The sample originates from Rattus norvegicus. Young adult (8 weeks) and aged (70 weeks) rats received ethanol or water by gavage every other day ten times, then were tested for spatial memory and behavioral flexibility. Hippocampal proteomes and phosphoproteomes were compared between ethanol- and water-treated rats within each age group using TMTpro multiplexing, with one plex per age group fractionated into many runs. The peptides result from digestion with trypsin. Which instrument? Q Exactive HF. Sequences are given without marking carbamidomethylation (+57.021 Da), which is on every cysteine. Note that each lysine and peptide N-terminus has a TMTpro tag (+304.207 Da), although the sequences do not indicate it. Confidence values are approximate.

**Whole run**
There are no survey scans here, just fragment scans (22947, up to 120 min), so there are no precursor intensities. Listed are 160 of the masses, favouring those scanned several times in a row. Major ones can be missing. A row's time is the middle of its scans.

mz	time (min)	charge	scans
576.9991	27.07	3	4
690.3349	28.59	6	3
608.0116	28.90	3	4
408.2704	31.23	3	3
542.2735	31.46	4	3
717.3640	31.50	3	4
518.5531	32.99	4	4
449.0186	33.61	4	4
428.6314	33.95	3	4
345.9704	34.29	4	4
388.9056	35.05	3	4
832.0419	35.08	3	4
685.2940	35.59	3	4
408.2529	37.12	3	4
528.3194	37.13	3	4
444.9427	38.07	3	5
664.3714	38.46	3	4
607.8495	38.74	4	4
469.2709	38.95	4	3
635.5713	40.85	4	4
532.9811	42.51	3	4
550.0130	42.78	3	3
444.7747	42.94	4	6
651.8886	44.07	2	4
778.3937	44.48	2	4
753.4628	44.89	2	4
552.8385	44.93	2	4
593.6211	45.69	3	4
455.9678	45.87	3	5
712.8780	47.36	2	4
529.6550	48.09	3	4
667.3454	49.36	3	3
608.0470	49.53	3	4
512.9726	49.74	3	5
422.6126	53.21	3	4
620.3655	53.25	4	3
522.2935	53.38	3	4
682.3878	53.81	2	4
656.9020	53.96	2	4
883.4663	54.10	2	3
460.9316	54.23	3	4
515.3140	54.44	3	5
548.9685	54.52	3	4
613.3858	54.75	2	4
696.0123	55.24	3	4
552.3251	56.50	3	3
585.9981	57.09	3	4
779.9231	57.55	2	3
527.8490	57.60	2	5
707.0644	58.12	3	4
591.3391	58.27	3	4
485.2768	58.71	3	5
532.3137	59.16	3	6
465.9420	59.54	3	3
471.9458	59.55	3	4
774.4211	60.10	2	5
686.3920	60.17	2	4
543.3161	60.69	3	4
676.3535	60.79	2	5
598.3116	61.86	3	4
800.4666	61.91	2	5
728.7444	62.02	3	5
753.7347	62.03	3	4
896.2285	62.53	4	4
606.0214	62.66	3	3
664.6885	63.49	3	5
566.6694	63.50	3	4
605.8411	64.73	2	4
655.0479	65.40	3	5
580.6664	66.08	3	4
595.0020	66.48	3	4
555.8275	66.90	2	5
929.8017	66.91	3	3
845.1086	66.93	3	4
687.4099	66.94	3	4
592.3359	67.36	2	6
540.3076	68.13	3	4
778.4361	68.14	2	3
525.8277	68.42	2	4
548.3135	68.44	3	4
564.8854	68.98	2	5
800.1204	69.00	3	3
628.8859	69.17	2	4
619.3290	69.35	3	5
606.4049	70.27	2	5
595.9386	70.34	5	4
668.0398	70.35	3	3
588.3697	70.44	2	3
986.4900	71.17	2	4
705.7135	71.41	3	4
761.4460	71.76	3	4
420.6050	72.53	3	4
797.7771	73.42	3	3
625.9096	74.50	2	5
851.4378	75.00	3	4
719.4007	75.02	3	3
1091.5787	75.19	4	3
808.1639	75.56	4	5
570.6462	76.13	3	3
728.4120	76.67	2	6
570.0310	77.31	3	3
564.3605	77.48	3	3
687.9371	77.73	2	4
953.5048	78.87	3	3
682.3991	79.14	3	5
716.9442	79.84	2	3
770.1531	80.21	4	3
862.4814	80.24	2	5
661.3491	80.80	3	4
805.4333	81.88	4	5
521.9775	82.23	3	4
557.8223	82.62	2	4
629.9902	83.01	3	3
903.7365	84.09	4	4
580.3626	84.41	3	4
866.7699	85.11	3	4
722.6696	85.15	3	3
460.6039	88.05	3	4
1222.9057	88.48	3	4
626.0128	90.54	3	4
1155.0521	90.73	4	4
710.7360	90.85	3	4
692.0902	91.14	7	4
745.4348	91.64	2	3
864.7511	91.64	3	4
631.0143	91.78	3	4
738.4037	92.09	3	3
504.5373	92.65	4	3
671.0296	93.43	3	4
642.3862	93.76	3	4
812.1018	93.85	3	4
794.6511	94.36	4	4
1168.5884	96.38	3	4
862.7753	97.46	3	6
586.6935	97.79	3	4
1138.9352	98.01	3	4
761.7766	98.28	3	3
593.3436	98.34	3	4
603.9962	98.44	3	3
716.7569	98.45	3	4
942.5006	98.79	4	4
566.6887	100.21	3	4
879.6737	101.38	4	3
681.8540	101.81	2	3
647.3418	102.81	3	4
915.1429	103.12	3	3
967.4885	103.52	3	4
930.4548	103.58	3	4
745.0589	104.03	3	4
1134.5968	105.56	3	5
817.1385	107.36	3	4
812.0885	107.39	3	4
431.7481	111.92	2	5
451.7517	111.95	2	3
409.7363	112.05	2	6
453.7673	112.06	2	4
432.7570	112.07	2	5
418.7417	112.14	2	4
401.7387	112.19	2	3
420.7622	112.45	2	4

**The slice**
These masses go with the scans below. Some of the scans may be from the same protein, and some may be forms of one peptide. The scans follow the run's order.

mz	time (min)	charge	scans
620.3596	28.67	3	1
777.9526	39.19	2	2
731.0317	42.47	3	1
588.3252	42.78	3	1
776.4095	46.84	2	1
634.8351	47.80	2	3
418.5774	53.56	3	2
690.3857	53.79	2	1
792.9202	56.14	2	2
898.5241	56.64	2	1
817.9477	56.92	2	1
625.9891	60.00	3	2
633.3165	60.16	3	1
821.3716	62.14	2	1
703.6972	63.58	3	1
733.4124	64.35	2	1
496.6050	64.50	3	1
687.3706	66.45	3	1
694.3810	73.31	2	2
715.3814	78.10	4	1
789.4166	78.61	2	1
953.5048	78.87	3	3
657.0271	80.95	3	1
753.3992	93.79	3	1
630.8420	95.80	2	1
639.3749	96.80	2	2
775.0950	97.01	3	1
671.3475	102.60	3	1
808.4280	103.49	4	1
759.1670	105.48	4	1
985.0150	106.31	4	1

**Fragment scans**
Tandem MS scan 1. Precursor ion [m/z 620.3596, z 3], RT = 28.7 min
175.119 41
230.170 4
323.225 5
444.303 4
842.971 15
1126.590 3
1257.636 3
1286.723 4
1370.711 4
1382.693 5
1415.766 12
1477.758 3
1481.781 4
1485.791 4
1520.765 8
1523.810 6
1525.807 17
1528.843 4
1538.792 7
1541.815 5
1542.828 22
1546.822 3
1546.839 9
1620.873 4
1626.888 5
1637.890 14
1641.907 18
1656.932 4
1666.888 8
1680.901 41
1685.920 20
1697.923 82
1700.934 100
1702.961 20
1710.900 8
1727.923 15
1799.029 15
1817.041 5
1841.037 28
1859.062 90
Sequences that fit:
- QKYEEEIRR, 0.90
Protein: Kinesin heavy chain isoform 5A (Kif5a, Q6QLM7)
Fragment assignments:
1859.06,parent
175.12,y1
842.97,b8^2+
1415.77,b6
1528.84,b7
1286.72,b5
444.30,y3

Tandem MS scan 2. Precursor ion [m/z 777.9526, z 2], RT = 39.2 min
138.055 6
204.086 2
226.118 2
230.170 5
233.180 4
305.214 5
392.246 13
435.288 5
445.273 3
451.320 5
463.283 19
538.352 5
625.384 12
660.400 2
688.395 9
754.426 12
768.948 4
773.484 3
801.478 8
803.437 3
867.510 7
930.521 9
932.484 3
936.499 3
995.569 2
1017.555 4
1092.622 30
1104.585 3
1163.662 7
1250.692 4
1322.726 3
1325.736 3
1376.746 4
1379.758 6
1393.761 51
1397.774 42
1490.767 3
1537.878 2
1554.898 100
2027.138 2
Sequences that fit:
- SAPQIESSK, 0.99
Protein: WAS/WASL-interacting protein family member 3 (Wipf3, Q9Z0G8)
Fragment assignments:
1554.90,parent
1092.62,y7
463.28,b2
392.25,b1
754.43,y4
625.38,y3
688.40,b4
930.52,b6
801.48,b5
867.51,y5
1163.66,y8
451.32,y1
538.35,y2
305.21,whole tag
435.29,a2
768.95,parent-H2O^2+
1017.56,b7
773.48,a5
445.27,b2-H2O
1104.59,b8
660.40,a4
995.57,y6

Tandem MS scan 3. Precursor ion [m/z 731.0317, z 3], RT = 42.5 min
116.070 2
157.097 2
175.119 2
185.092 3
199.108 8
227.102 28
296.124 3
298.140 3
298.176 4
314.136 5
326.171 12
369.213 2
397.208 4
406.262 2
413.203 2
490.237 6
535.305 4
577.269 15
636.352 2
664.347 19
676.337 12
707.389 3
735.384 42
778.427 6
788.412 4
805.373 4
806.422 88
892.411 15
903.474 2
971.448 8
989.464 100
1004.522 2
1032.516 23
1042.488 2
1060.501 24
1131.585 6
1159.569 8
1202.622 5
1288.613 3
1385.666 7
Sequences that fit:
- TEEAAPEVAPSEVSGGGGSR, 0.99
Protein: Contactin-3 (Cntn3, Q62682)
Fragment assignments:
989.46,y11
806.42,b5
735.38,b4
227.10,int. PE
1060.50,y12
1032.52,b7
664.35,b3
577.27,y7
892.41,y10
326.17,int. PEV
676.34,y8
199.11,int. PE-CO
1159.57,y13
971.45,y11-H2O
1385.67,y15
778.43,a5
1131.59,b8
490.24,y6
1202.62,b9
314.14,int. PSE
805.37,y9
397.21,int. APEV
788.41,b5-H2O
535.31,b2
707.39,a4
296.12,int. PSE-H2O
1288.61,y14
298.14,int. APE
185.09,int. PS
406.26,b1
1004.52,a7
413.20,int. PSEV
175.12,y1
157.10,int. PS-CO
1042.49,y12-H2O
903.47,b6
636.35,a3

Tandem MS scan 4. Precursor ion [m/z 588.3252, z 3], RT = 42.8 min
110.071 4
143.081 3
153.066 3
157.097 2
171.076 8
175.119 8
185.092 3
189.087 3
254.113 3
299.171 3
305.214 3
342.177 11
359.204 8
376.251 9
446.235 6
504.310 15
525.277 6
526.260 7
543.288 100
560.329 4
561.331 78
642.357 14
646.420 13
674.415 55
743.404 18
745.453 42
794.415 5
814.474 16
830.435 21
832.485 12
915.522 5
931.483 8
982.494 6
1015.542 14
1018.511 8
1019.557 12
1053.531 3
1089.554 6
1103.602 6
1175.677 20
Sequences that fit:
- AQGLASTSTVPSPSR, 0.99
Protein: AN1-type zinc finger protein 2B (Zfand2b, Q4KLG9)
Fragment assignments:
543.29,y5
561.33,b3
674.42,b4
745.45,b5
830.44,y8
743.40,y7
814.47,b6-H2O
504.31,b2
642.36,y6
646.42,a4
832.49,b6
342.18,y3-NH3
376.25,b1
931.48,y9
171.08,int. ST-H2O
1018.51,y10
175.12,y1
359.20,y3
526.26,y5-NH3
446.24,y4
525.28,y5-H2O
1103.60,b9-H2O
1089.55,y11
915.52,b7-H2O
185.09,int. PS
189.09,int. ST
305.21,whole tag
299.17,int. QGL
157.10,int. PS-CO

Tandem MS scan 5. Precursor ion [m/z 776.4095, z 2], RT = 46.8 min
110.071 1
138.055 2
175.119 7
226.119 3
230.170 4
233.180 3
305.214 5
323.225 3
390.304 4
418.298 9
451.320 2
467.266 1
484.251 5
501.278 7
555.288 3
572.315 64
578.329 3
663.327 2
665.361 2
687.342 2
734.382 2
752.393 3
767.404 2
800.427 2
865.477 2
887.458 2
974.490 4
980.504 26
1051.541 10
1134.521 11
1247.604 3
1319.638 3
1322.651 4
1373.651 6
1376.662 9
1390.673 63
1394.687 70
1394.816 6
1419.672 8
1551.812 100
Sequences that fit:
- LCSSLDAPQTR, 0.99
Protein: Netrin receptor UNC5C (Unc5c, Q761X5)
Fragment assignments:
1551.81,parent
572.32,y5
980.50,b6
1134.52,y10
1051.54,b7
418.30,b1
501.28,y4
175.12,y1
484.25,y4-NH3
305.21,whole tag
974.49,y9
390.30,a1
752.39,b4
578.33,b2
555.29,y5-NH3
687.34,y6
665.36,b3
887.46,y8
865.48,b5
767.40,parent-H2O^2+
734.38,b4-H2O
800.43,y7

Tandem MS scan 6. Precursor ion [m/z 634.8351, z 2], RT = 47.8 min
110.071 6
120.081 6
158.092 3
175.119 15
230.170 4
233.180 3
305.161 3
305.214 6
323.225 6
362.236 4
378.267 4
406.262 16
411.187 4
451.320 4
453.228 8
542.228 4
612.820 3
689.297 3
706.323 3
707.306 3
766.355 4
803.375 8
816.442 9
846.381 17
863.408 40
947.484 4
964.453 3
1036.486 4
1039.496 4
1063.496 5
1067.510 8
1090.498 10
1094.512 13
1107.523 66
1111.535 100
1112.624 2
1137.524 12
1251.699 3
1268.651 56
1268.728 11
Sequences that fit:
- TPPSEMFR, 0.99
Protein: Cysteine--tRNA ligase, cytoplasmic (Cars1, A6HYC6)
Fragment assignments:
863.41,y7
846.38,y7-NH3
406.26,b1
175.12,y1
816.44,b5
453.23,y3
120.08,imm. F
305.21,whole tag
766.36,y6
378.27,a1
411.19,int. PPSE
542.23,int. PPSEM
947.48,b6
305.16,y2-NH3
689.30,int. PPSEMF
158.09,y1-NH3

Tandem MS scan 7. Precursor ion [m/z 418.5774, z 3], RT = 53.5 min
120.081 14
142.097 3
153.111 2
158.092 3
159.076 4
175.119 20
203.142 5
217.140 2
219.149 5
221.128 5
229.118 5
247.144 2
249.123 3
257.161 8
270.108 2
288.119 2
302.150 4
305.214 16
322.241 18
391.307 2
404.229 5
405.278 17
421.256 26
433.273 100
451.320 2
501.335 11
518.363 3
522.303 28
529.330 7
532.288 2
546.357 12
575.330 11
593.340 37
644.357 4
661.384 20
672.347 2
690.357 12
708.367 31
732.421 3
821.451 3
Sequences that fit:
- QIDATFVR, 0.99
Protein: Protein phosphatase 1 regulatory subunit 7 (Ppp1r7, Q5HZV9)
Fragment assignments:
433.27,b1
593.34,y5
708.37,y6
522.30,y4
421.26,y3
175.12,y1
661.38,b3
405.28,a1
305.21,whole tag
120.08,imm. F
690.36,y6-H2O
546.36,b2
575.33,y5-H2O
257.16,y2-NH3
529.33,b2-NH3
219.15,int. FV-CO
221.13,int. TF-CO
229.12,int. ID
404.23,y3-NH3
644.36,b3-NH3
518.36,a2
158.09,y1-NH3
249.12,int. TF
732.42,b4
821.45,y7
270.11,int. DAT-H2O
247.14,int. FV
288.12,int. DAT

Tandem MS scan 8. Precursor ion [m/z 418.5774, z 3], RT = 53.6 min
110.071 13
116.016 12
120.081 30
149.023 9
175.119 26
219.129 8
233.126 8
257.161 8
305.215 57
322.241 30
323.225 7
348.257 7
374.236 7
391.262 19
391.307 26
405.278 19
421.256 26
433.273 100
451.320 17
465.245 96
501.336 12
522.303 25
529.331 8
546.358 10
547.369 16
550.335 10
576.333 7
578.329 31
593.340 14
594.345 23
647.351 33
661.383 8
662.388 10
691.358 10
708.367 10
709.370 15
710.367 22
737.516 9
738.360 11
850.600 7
Same precursor as scan 7 and at about the same time. The peaks in common include that scan's b1, b2, b3, y1, y3, y4, y5 and y6.
Sequences that fit:
- QIDATFVR, 0.99
Protein: Protein phosphatase 1 regulatory subunit 7 (Ppp1r7, Q5HZV9)
Fragment assignments:
433.27,b1
305.22,whole tag
120.08,imm. F
175.12,y1
421.26,y3
522.30,y4
405.28,a1
593.34,y5
546.36,b2
708.37,y6
661.38,b3
257.16,y2-NH3
529.33,b2-NH3

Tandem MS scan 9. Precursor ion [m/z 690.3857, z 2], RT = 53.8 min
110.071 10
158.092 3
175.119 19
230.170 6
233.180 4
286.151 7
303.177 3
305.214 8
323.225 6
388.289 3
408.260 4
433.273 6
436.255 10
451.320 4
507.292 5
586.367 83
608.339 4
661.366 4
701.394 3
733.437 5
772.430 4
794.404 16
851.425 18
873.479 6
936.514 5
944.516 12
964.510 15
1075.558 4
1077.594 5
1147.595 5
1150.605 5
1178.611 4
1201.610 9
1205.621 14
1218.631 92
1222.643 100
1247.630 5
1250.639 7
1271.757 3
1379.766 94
Sequences that fit:
- SPASM(+15.99)GIIQR, 0.99
Protein: Glycerol-3-phosphate acyltransferase 3 (Gpat3, Q4V8J4)
Fragment assignments:
1379.77,parent
586.37,y5
175.12,y1
851.43,b6
794.40,b5
964.51,b7
305.21,whole tag
286.15,y2-NH3
1077.59,b8
936.51,a7
158.09,y1-NH3
303.18,y2

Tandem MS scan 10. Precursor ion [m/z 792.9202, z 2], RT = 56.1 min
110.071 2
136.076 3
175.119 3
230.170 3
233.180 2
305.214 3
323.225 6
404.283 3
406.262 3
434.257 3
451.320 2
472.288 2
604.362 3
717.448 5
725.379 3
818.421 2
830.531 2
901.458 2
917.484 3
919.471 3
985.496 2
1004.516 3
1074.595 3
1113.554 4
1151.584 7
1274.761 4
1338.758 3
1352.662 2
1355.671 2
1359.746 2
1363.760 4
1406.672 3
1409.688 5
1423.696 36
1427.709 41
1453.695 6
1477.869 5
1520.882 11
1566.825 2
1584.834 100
Sequences that fit:
- EFSGPYQPLSR, 0.90
Protein: Transient receptor potential cation channel subfamily V member 2 (Trpv2, Q9WUD2)
Fragment assignments:
1584.83,parent
1151.58,y10
1113.55,b7
1004.52,y9
305.21,whole tag
725.38,b4
434.26,b1
136.08,imm. Y
175.12,y1
406.26,a1
917.48,y8
472.29,y4
985.50,b6

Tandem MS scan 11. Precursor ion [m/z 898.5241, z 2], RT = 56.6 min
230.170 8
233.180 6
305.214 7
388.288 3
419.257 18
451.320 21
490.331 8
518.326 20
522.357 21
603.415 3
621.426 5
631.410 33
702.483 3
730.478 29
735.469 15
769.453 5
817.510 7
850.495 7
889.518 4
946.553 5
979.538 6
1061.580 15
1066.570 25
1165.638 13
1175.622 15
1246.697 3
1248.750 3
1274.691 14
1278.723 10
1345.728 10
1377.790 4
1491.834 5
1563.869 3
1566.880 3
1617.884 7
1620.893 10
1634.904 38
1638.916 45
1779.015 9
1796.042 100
Sequences that fit:
- NVLVSEDNVAK, 0.99
Protein: Tyrosine-protein kinase CSK (Csk, P32577)
Fragment assignments:
1796.04,parent
631.41,b3
730.48,b4
1066.57,y7
451.32,y1
522.36,y2
518.33,b2
419.26,b1
1175.62,b8
1061.58,b7
735.47,y4
1274.69,b9
1165.64,y8
1278.72,y9
1345.73,b10
490.33,a2
817.51,b5
305.21,whole tag
850.50,y5
979.54,y6
621.43,y3
946.55,b6
889.52,parent-H2O^2+
1377.79,y10
603.42,a3
702.48,a4
1246.70,a9

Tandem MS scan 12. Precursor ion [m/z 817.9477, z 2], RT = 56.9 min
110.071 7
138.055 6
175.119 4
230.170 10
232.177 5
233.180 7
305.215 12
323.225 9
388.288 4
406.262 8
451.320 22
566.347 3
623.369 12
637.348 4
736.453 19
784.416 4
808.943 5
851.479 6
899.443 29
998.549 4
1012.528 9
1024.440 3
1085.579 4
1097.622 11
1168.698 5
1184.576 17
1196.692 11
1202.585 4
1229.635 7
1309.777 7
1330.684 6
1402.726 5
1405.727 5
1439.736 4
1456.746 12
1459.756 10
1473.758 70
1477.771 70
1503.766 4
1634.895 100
Sequences that fit:
- TGSSFDLGDK, 0.99
Protein: Complement C2 (C2, A0A8J8YKQ8)
Fragment assignments:
1634.90,parent
899.44,b6
451.32,y1
736.45,y4
1184.58,b9
623.37,y3
305.22,whole tag
1012.53,b7
406.26,b1
1229.64,y9
851.48,y5
808.94,parent-H2O^2+
637.35,b4
1085.58,y7
998.55,y6
784.42,b5
566.35,y2

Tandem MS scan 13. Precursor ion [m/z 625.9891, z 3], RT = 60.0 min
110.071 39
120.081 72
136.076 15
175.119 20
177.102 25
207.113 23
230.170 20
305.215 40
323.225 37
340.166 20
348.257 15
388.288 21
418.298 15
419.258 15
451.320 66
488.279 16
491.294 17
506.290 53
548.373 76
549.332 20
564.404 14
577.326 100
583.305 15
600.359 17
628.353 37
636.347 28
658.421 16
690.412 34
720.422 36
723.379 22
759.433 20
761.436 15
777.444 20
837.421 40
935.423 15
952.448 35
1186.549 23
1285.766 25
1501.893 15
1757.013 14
Sequences that fit:
- NSAISFDNSGIQYR, 0.99
Protein: Gamma-aminobutyric acid receptor subunit beta-3 (Gabrb3, P63079)
Fragment assignments:
577.33,b3
120.08,imm. F
506.29,b2
837.42,y7
305.22,whole tag
952.45,y8
690.41,b4
636.35,y5
1186.55,y10
723.38,y6
777.44,b5
175.12,y1
759.43,b5-H2O
549.33,a3
488.28,b2-H2O
419.26,b1
935.42,y8-NH3
136.08,imm. Y

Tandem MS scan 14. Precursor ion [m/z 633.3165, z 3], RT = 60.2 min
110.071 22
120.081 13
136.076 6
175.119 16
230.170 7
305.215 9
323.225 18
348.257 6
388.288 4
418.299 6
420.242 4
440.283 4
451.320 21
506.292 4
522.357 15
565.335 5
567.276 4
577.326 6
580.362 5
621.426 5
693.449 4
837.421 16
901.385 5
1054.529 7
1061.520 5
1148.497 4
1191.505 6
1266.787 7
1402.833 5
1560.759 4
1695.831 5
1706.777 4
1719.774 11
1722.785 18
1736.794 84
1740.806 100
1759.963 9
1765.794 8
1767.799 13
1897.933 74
Sequences that fit:
- NSAISFDNSGIQYR and a sodium ion in place of a proton (+21.982 Da), position not fixed by the fragments, 0.40
Protein: Gamma-aminobutyric acid receptor subunit beta-3 (Gabrb3, P63079), if the peptide is right
Fragment assignments:
1897.93,parent
175.12,y1
837.42,y7
120.08,imm. F
305.22,whole tag
577.33,b3
136.08,imm. Y
1191.51,y10-NH3
1061.52,b7
1560.76,b12
506.29,b2

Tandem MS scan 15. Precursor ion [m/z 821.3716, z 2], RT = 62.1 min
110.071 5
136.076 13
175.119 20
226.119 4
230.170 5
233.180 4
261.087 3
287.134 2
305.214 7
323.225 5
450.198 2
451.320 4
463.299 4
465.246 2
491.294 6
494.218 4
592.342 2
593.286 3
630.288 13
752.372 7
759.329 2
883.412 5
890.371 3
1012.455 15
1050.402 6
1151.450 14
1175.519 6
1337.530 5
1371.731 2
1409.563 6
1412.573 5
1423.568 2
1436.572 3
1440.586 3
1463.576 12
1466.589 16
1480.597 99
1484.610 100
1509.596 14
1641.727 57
Sequences that fit:
- WTCMEYYER, 0.99
Protein: TSC22 domain family, member 2 (Tsc22d2, D3ZDW3)
Fragment assignments:
1641.73,parent
175.12,y1
1012.46,b5
1151.45,y8
630.29,y4
136.08,imm. Y
305.21,whole tag
752.37,b3
491.29,b1
1175.52,b6
1050.40,y7
883.41,b4
463.30,a1
890.37,y6
287.13,y2-NH3
592.34,b2
450.20,y3-NH3
759.33,y5

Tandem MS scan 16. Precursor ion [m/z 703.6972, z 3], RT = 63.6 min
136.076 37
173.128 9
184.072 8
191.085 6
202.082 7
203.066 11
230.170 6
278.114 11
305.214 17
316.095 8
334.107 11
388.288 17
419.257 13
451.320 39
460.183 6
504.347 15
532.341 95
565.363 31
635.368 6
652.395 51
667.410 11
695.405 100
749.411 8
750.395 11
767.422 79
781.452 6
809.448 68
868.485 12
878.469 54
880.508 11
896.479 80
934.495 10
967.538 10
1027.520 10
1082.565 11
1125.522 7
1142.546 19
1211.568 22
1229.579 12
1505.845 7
Sequences that fit:
- GGLYNSMDSLDSNK, 0.99
Protein: Disks large-associated protein 2 (Dlgap2, P97837)
Fragment assignments:
695.41,b4
532.34,b3
896.48,b6
767.42,y4
809.45,b5
878.47,b6-H2O
652.40,y3
451.32,y1
136.08,imm. Y
565.36,y2
1211.57,b9-H2O
1142.55,b8
305.21,whole tag
504.35,a3
419.26,b2
1229.58,b9
868.49,a6
667.41,a4
1082.57,y7
880.51,y5
278.11,int. YN
750.40,y4-NH3
203.07,int. DS
334.11,int. SMD
967.54,y6
1027.52,b7
316.10,int. SMD-H2O
749.41,y4-H2O
184.07,int. NS-H2O
202.08,int. NS
1125.52,b8-NH3
635.37,y3-NH3
781.45,a5

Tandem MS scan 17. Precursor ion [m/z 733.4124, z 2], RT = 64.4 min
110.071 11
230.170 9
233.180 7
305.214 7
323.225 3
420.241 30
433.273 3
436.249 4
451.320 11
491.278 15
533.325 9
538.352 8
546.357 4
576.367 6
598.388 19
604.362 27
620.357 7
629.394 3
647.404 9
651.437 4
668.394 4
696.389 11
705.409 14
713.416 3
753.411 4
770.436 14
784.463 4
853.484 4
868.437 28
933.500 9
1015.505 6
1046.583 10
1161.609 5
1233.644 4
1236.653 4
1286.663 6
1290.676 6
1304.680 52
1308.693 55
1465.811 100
Sequences that fit:
- DLYGDFK, 0.99
Protein: Neuronal membrane glycoprotein M6-a (Gpm6a, Q812E9)
Fragment assignments:
1465.81,parent
420.24,b1
868.44,b5
598.39,y2
770.44,y4
451.32,y1
696.39,b3
1046.58,y6
533.33,b2
933.50,y5
305.21,whole tag
1015.51,b6
753.41,b4
668.39,a3
713.42,y3

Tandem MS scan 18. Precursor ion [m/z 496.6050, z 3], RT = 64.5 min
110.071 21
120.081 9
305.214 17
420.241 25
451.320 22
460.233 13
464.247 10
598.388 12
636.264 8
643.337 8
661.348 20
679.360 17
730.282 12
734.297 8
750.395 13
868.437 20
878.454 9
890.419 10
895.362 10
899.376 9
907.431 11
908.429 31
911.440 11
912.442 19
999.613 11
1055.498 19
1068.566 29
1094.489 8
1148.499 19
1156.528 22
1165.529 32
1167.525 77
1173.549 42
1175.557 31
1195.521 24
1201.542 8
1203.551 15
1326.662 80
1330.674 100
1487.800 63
Sequences that fit:
- DLYGDFK and a sodium ion in place of a proton (+21.982 Da), position not fixed by the fragments, 0.35
Protein: Neuronal membrane glycoprotein M6-a (Gpm6a, Q812E9), if the peptide is right
Fragment assignments:
1487.80,parent
1068.57,y6
420.24,b1
451.32,y1
305.21,whole tag
598.39,y2
890.42,b5
120.08,imm. F

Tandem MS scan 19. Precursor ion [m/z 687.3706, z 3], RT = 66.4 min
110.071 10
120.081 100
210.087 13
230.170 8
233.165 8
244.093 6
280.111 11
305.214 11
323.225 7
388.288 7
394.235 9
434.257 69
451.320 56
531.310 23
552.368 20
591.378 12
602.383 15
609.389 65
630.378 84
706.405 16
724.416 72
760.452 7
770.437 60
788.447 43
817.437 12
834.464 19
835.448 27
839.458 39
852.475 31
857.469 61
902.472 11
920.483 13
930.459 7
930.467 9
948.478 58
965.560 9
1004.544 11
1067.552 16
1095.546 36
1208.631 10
Sequences that fit:
- EPVGTCFLQDGTK, 0.99
Protein: Integrin subunit alpha V (Itgav, F1LZX9)
Fragment assignments:
120.08,imm. F
630.38,b3
724.42,y4
434.26,b1
609.39,y3
770.44,b5-H2O
948.48,b6
451.32,y1
788.45,b5
1095.55,b7
852.48,y5
835.45,y5-NH3
531.31,b2
552.37,y2
834.46,y5-H2O
1067.55,a7
706.41,y4-H2O
602.38,a3
920.48,a6
591.38,y3-H2O
305.21,whole tag
1208.63,b8
965.56,y6
930.47,b6-H2O
760.45,a5
244.09,int. QD

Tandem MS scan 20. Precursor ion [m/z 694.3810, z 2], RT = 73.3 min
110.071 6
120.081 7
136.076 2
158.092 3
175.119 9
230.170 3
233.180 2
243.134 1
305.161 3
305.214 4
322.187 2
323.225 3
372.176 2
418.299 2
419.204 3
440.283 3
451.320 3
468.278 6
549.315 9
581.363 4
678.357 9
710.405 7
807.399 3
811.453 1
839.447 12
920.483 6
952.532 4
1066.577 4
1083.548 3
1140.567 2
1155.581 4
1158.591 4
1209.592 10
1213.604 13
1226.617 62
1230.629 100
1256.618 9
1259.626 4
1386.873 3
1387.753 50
Sequences that fit:
- YLEELNFR, 0.99
Protein: Ubiquitin carboxyl-terminal hydrolase 11 (Usp11, Q5D006)
Fragment assignments:
1387.75,parent
839.45,b4
549.32,y4
175.12,y1
678.36,y5
120.08,imm. F
710.41,b3
920.48,y7
468.28,b1
581.36,b2
952.53,b5
1066.58,b6
305.21,whole tag
440.28,a1
419.20,y3-NH3
807.40,y6
305.16,y2-NH3
158.09,y1-NH3
322.19,y2
136.08,imm. Y
372.18,int. LEE
811.45,a4

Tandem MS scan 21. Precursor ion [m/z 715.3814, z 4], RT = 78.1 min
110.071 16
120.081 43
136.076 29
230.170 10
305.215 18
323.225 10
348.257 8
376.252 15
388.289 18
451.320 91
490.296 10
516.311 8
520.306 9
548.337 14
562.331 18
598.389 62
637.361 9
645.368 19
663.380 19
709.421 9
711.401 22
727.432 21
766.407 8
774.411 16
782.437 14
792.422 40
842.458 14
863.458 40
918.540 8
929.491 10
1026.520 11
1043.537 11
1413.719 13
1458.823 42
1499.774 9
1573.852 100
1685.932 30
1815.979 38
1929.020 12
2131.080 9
Sequences that fit:
- AWTEAYKDLENSDEFK, 0.99
Protein: BMP/retinoic acid-inducible neural-specific protein 1 (Brinp1, Q925T8)
Fragment assignments:
1573.85,b8
451.32,y1
598.39,y2
120.08,imm. F
1458.82,b7
792.42,b4
863.46,b5
1815.98,b10
136.08,imm. Y
711.40,int. YKD
727.43,y3
645.37,b3-H2O
663.38,b3
305.22,whole tag
562.33,b2
774.41,b4-H2O
376.25,b1
548.34,int. KD
782.44,int. AYKD
842.46,y4
1043.54,y6
1026.52,b6
929.49,y5
709.42,y3-H2O
348.26,a1

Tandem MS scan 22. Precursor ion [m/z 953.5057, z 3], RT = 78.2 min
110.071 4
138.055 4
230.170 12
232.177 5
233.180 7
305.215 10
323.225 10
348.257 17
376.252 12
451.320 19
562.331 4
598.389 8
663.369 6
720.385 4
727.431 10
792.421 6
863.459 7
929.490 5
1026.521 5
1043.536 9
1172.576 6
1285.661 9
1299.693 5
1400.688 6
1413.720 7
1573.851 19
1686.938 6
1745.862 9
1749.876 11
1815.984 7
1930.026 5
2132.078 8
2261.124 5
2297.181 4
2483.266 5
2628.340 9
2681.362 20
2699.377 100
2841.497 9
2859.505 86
Same neutral mass as scan 21, in a different charge state and at about the same time. Shared peaks include scan 21's b6, b8, b10, y1, y2, y3, y5 and y6.
Sequences that fit:
- AWTEAYKDLENSDEFK, 0.99
Protein: BMP/retinoic acid-inducible neural-specific protein 1 (Brinp1, Q925T8)
Fragment assignments:
451.32,y1
1573.85,b8
348.26,a1
376.25,b1
727.43,y3
305.22,whole tag
1285.66,y8
1043.54,y6
2132.08,b13
598.39,y2
1815.98,b10
863.46,b5
1400.69,y9
1686.94,b9
792.42,b4
1172.58,y7
2483.27,y15
929.49,y5
1026.52,b6
2261.12,b14
1930.03,b11
562.33,b2
2297.18,y14

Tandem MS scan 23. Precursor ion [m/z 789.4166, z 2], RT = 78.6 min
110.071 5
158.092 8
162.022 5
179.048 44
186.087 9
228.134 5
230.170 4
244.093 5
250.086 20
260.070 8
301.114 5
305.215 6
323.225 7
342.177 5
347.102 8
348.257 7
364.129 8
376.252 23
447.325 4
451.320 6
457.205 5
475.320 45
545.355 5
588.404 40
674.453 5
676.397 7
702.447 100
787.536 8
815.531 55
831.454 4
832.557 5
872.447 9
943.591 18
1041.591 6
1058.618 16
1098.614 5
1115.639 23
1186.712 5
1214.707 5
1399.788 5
Sequences that fit:
- AVLNLQDGVNAC, 0.99
Protein: Transient receptor potential cation channel subfamily V member 2 (Trpv2, Q9WUD2)
Fragment assignments:
702.45,b4
815.53,b5
475.32,b2
179.05,y1
588.40,b3
1115.64,b8
376.25,b1
250.09,y2
943.59,b6
1058.62,b7
186.09,int. NA
787.54,a5
364.13,y3
347.10,y3-NH3
158.09,int. NA-CO
348.26,a1
305.22,whole tag
1041.59,b7-NH3
301.11,int. QDG
244.09,int. QD
1186.71,a9
228.13,int. LN
342.18,int. GVNA
674.45,a4
1098.61,b8-NH3
1214.71,b9
1399.79,b11
447.33,a2

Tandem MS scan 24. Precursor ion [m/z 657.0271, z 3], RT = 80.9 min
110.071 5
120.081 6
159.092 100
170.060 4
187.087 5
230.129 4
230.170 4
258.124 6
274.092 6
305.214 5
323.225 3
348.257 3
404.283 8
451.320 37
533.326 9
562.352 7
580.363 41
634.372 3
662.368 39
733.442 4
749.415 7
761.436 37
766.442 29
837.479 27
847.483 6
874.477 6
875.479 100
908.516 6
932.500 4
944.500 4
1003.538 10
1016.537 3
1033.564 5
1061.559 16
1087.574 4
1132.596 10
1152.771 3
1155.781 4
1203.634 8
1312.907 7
Sequences that fit:
- VEEVNWAAWEK, 0.99
Protein: Transient receptor potential cation channel subfamily V member 2 (Trpv2, Q9WUD2)
Fragment assignments:
159.09,imm. W
875.48,b5
580.36,y2
662.37,b3
451.32,y1
761.44,b4
766.44,y3
837.48,y4
1061.56,b6
1132.60,b7
533.33,b2
404.28,b1
1203.63,b8
562.35,y2-H2O
749.42,y3-NH3
258.12,int. WA
908.52,y5
847.48,a5
305.21,whole tag
1033.56,a6
230.13,int. WA-CO
733.44,a4
634.37,a3

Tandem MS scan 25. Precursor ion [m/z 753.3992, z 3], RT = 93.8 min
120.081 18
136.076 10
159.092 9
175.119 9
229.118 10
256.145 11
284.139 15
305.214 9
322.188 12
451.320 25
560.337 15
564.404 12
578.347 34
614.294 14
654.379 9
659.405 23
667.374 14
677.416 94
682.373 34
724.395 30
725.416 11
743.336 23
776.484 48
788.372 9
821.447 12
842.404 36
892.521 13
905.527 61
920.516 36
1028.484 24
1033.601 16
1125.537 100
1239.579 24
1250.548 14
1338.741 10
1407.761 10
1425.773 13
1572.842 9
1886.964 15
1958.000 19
Sequences that fit:
- TATVVELNPWVEYEFR isolated at M+1, 0.99
Protein: Contactin-3 (Cntn3, Q62682)
Fragment assignments:
1125.54,y8
677.42,b4
905.53,b6
776.48,b5
842.40,y6
578.35,b3
1028.48,y7
1239.58,y9
743.34,y5
659.41,b4-H2O
120.08,imm. F
560.34,b3-H2O
284.14,int. PW
614.29,y4
322.19,y2
256.15,int. PW-CO
136.08,imm. Y
229.12,int. VE
175.12,y1
159.09,imm. W
305.21,whole tag

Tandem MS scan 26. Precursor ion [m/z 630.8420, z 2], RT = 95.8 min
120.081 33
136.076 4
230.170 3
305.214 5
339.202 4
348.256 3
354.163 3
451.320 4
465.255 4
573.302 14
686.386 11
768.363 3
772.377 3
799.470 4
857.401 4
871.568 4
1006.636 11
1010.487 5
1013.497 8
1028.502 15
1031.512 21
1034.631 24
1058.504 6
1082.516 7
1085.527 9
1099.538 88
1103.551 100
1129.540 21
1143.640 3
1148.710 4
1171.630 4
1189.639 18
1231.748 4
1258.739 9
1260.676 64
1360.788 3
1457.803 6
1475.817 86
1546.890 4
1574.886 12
Sequences that fit:
- VGLGFELEA + a sodium ion in place of a proton (+21.982 Da) (site open), 0.35
Protein: Non-selective voltage-gated ion channel VDAC3 (Vdac3, Q9R1Z0), if the peptide is right
Fragment assignments:
1260.68,parent
120.08,imm. F
305.21,whole tag
857.40,y8
1171.63,b8
1143.64,a8
354.16,y3

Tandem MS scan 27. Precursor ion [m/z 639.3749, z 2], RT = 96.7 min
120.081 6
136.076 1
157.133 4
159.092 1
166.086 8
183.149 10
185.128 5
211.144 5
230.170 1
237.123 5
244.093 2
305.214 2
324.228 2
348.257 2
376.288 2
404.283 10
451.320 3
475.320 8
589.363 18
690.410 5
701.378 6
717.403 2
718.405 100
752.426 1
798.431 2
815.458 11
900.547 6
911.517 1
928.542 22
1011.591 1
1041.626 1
Sequences that fit:
- VANEPILAF, 0.99
Protein: Delta-1-pyrroline-5-carboxylate dehydrogenase, mitochondrial (Aldh4a1, P0C2X9)
Fragment assignments:
718.41,b4
928.54,b6
589.36,b3
815.46,b5
183.15,int. PI-CO
404.28,b1
475.32,b2
166.09,y1
900.55,a6
701.38,b4-NH3
120.08,imm. F
690.41,a4
237.12,y2
185.13,int. LA
211.14,int. PI
157.13,int. LA-CO
798.43,b5-NH3
376.29,a1
324.23,int. PIL
305.21,whole tag
244.09,int. NE
911.52,b6-NH3
1041.63,b7

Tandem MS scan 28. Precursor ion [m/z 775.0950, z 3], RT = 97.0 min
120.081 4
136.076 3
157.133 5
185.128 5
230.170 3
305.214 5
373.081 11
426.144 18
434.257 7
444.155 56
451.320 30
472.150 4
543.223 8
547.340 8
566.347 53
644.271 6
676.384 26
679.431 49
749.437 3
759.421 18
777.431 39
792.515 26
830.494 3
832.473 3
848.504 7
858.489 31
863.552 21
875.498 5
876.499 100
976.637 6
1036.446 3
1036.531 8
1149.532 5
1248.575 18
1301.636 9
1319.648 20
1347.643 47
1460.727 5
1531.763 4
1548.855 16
Sequences that fit:
- ELETVCN(-17.03)DVLALLDK, 0.75
Protein: 14-3-3 protein eta (Ywhah, P68511), if the peptide is right
Fragment assignments:
876.50,b5
566.35,y2
679.43,y3
1347.64,b9
777.43,b4
858.49,b5-H2O
451.32,y1
792.52,y4
676.38,b3
863.55,y5
1319.65,a9
1248.58,b8
759.42,b4-H2O
373.08,int. CN(-17.03)D
1036.53,b6
547.34,b2
848.50,a5
434.26,b1
976.64,y6
157.13,int. LA-CO
185.13,int. LA
1460.73,b10
305.21,whole tag
472.15,int. VCN(-17.03)D
1531.76,b11
749.44,a4

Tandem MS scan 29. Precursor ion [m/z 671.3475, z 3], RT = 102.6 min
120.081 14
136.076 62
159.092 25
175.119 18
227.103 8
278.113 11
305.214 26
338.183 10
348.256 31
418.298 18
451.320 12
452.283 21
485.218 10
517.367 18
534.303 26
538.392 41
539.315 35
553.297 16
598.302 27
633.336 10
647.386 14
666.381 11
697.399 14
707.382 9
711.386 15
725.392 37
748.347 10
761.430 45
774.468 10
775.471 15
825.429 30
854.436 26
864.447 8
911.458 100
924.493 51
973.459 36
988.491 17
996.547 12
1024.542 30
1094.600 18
Sequences that fit:
- FSWEGLYNILM(+15.99)YR, 0.99
Protein: Ubiquitin carboxyl-terminal hydrolase 11 (Usp11, Q5D006)
Fragment assignments:
911.46,b5
136.08,imm. Y
924.49,y7-CH4SO
761.43,y6-CH4SO
725.39,b3
539.32,b2
1024.54,b6
825.43,y6
598.30,y4
854.44,b4
534.30,y4-CH4SO
305.21,whole tag
159.09,imm. W
452.28,b1
175.12,y1
1094.60,y9-CH4SO
988.49,y7
711.39,y5
120.08,imm. F
697.40,a3
647.39,y5-CH4SO
996.55,a6
278.11,int. YN
485.22,y3
338.18,y2
707.38,b3-H2O

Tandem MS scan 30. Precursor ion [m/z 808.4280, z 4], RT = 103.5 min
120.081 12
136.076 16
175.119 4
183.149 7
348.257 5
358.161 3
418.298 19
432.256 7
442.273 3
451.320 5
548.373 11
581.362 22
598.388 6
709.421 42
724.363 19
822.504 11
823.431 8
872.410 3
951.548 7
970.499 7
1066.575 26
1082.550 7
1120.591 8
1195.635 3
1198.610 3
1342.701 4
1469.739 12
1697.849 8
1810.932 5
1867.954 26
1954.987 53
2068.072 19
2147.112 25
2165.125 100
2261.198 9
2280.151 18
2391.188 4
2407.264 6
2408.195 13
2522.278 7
Sequences that fit:
- LYQLEDPLSGILDRDDIFVYEVTGR, 0.99
Protein: Ubiquitin carboxyl-terminal hydrolase 11 (Usp11, Q5D006)
Fragment assignments:
2165.13,y19
1954.99,y17
709.42,b3
1066.58,b6
1867.95,y16
2147.11,y19-H2O
581.36,b2
418.30,b1
2068.07,y18
724.36,y6
2280.15,y20
136.08,imm. Y
120.08,imm. F
1469.74,y12
822.50,b4
2261.20,b17
1697.85,y14
823.43,y7
951.55,b5
432.26,y4
970.50,y8
2522.28,y22
1810.93,y15
175.12,y1
2391.19,y21-H2O
1195.64,b18-H2O^2+
1198.61,y10
358.16,int. LED

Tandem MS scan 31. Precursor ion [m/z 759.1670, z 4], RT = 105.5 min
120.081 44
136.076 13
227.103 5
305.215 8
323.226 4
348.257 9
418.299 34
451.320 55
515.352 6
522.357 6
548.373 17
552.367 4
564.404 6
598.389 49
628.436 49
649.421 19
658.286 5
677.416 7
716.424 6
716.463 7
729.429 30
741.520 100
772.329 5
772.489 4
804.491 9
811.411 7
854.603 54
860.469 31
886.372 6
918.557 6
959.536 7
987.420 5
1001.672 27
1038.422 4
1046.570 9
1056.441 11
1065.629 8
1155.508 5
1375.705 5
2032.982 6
Sequences that fit:
- LPILIFPEGTCINNTSVMMFK, 0.99
Protein: Glycerol-3-phosphate acyltransferase 3 (Gpat3, Q4V8J4)
Fragment assignments:
741.52,b4
451.32,y1
854.60,b5
598.39,y2
628.44,b3
120.08,imm. F
418.30,b1
860.47,y4
729.43,y3
1001.67,b6
1046.57,y6
305.22,whole tag
959.54,y5
2032.98,y15
515.35,b2
658.29,int. PEGTCI
227.10,int. PE
1375.71,y9

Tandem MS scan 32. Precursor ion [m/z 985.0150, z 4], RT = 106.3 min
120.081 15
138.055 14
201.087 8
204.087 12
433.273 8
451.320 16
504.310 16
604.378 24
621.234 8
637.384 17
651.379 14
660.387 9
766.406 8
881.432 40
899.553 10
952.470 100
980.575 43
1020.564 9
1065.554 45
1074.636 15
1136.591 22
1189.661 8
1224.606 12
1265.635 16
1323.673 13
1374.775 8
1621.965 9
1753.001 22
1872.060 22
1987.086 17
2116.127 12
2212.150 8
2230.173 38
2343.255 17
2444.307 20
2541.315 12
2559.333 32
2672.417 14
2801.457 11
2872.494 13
Sequences that fit:
- QAFDDAIAELDTLNEDSYKDSTLIMQLLR, 0.99
Protein: 14-3-3 protein eta (Ywhah, P68511)
Fragment assignments:
952.47,b6
1065.55,b7
881.43,b5
2230.17,y16
2559.33,y19
1136.59,b8
1872.06,y13
2444.31,y18
2343.26,y17
1987.09,y14
1265.64,b9
504.31,b2
120.08,imm. F
1074.64,y9
2672.42,y20
651.38,b3
2872.49,y22
2541.32,y19-H2O
2116.13,y15
2801.46,y21
1621.97,y11
660.39,y5
766.41,b4
1189.66,y10
433.27,b1
2212.15,y16-H2O
201.09,int. AE

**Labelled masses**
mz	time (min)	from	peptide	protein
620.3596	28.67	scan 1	QKYEEEIRR	Kif5a
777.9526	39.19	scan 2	SAPQIESSK	Wipf3
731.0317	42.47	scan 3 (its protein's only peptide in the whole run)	TEEAAPEVAPSEVSGGGGSR	Cntn3 (rests on one peptide)
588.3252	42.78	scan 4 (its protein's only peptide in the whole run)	AQGLASTSTVPSPSR	Zfand2b (rests on one peptide)
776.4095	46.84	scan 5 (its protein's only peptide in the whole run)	LCSSLDAPQTR	Unc5c (rests on one peptide)
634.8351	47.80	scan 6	TPPSEMFR	Cars1
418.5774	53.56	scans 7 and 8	QIDATFVR	Ppp1r7
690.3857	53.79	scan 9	SPASM(+15.99)GIIQR	Gpat3
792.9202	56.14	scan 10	EFSGPYQPLSR	Trpv2
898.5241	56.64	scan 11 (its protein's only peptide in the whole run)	NVLVSEDNVAK	Csk (rests on one peptide)
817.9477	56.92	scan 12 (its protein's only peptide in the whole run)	TGSSFDLGDK	Complement C2 (A0A8J8YKQ8) (rests on one peptide)
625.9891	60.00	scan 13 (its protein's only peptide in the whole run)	NSAISFDNSGIQYR	Gabrb3 (rests on one peptide)
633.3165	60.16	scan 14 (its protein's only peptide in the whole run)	NSAISFDNSGIQYR with a sodium ion in place of a proton (+21.982 Da) (unlocalised) (only a guess)	Gabrb3, if the peptide is right (rests on one peptide)
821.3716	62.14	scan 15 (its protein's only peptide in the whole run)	WTCMEYYER	Tsc22d2 (rests on one peptide)
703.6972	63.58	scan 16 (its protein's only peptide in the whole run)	GGLYNSMDSLDSNK	Dlgap2 (rests on one peptide)
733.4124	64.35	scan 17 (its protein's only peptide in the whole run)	DLYGDFK	Gpm6a (rests on one peptide)
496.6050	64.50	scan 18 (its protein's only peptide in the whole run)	DLYGDFK, carrying a sodium ion in place of a proton (+21.982 Da) at an undetermined site (only a guess)	Gpm6a, if the peptide is right (rests on one peptide)
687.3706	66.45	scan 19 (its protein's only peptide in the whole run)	EPVGTCFLQDGTK	Itgav (rests on one peptide)
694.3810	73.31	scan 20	YLEELNFR	Usp11
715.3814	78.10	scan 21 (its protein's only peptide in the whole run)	AWTEAYKDLENSDEFK	Brinp1 (rests on one peptide)
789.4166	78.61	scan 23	AVLNLQDGVNAC	Trpv2
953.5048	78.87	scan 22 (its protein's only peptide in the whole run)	AWTEAYKDLENSDEFK	Brinp1 (rests on one peptide)
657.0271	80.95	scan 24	VEEVNWAAWEK	Trpv2
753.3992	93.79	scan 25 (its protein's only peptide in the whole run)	TATVVELNPWVEYEFR isolated at M+1	Cntn3 (rests on one peptide)
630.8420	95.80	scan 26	VGLGFELEA plus a sodium ion in place of a proton (+21.982 Da), site not determined (only a guess)	Vdac3, if the peptide is right
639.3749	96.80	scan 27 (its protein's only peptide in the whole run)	VANEPILAF	Aldh4a1 (rests on one peptide)
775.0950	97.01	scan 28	ELETVCN(-17.03)DVLALLDK (uncertain)	Ywhah, if the peptide is right
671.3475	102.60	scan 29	FSWEGLYNILM(+15.99)YR	Usp11
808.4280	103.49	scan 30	LYQLEDPLSGILDRDDIFVYEVTGR	Usp11
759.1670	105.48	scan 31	LPILIFPEGTCINNTSVMMFK	Gpat3
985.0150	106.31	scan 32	QAFDDAIAELDTLNEDSYKDSTLIMQLLR	Ywhah

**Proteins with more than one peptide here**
- Scans 3 and 25: 2 peptides of Contactin-3 (Cntn3, Q62682). These scans cover residues 659-674 and 695-714 of its 1028 residues.
- Scans 9 and 31: 2 peptides of Glycerol-3-phosphate acyltransferase 3 (Gpat3, Q4V8J4). These scans cover residues 65-74 and 296-316 of its 457 residues.
- Scans 10, 23 and 24: 3 peptides of Transient receptor potential cation channel subfamily V member 2 (Trpv2, Q9WUD2). These scans cover residues 124-135, 318-328 and 707-717 of its 761 residues.
- Scans 20, 29 and 30: 3 peptides of Ubiquitin carboxyl-terminal hydrolase 11 (Usp11, Q5D006). These scans cover residues 290-297, 501-525 and 574-586 of its 921 residues.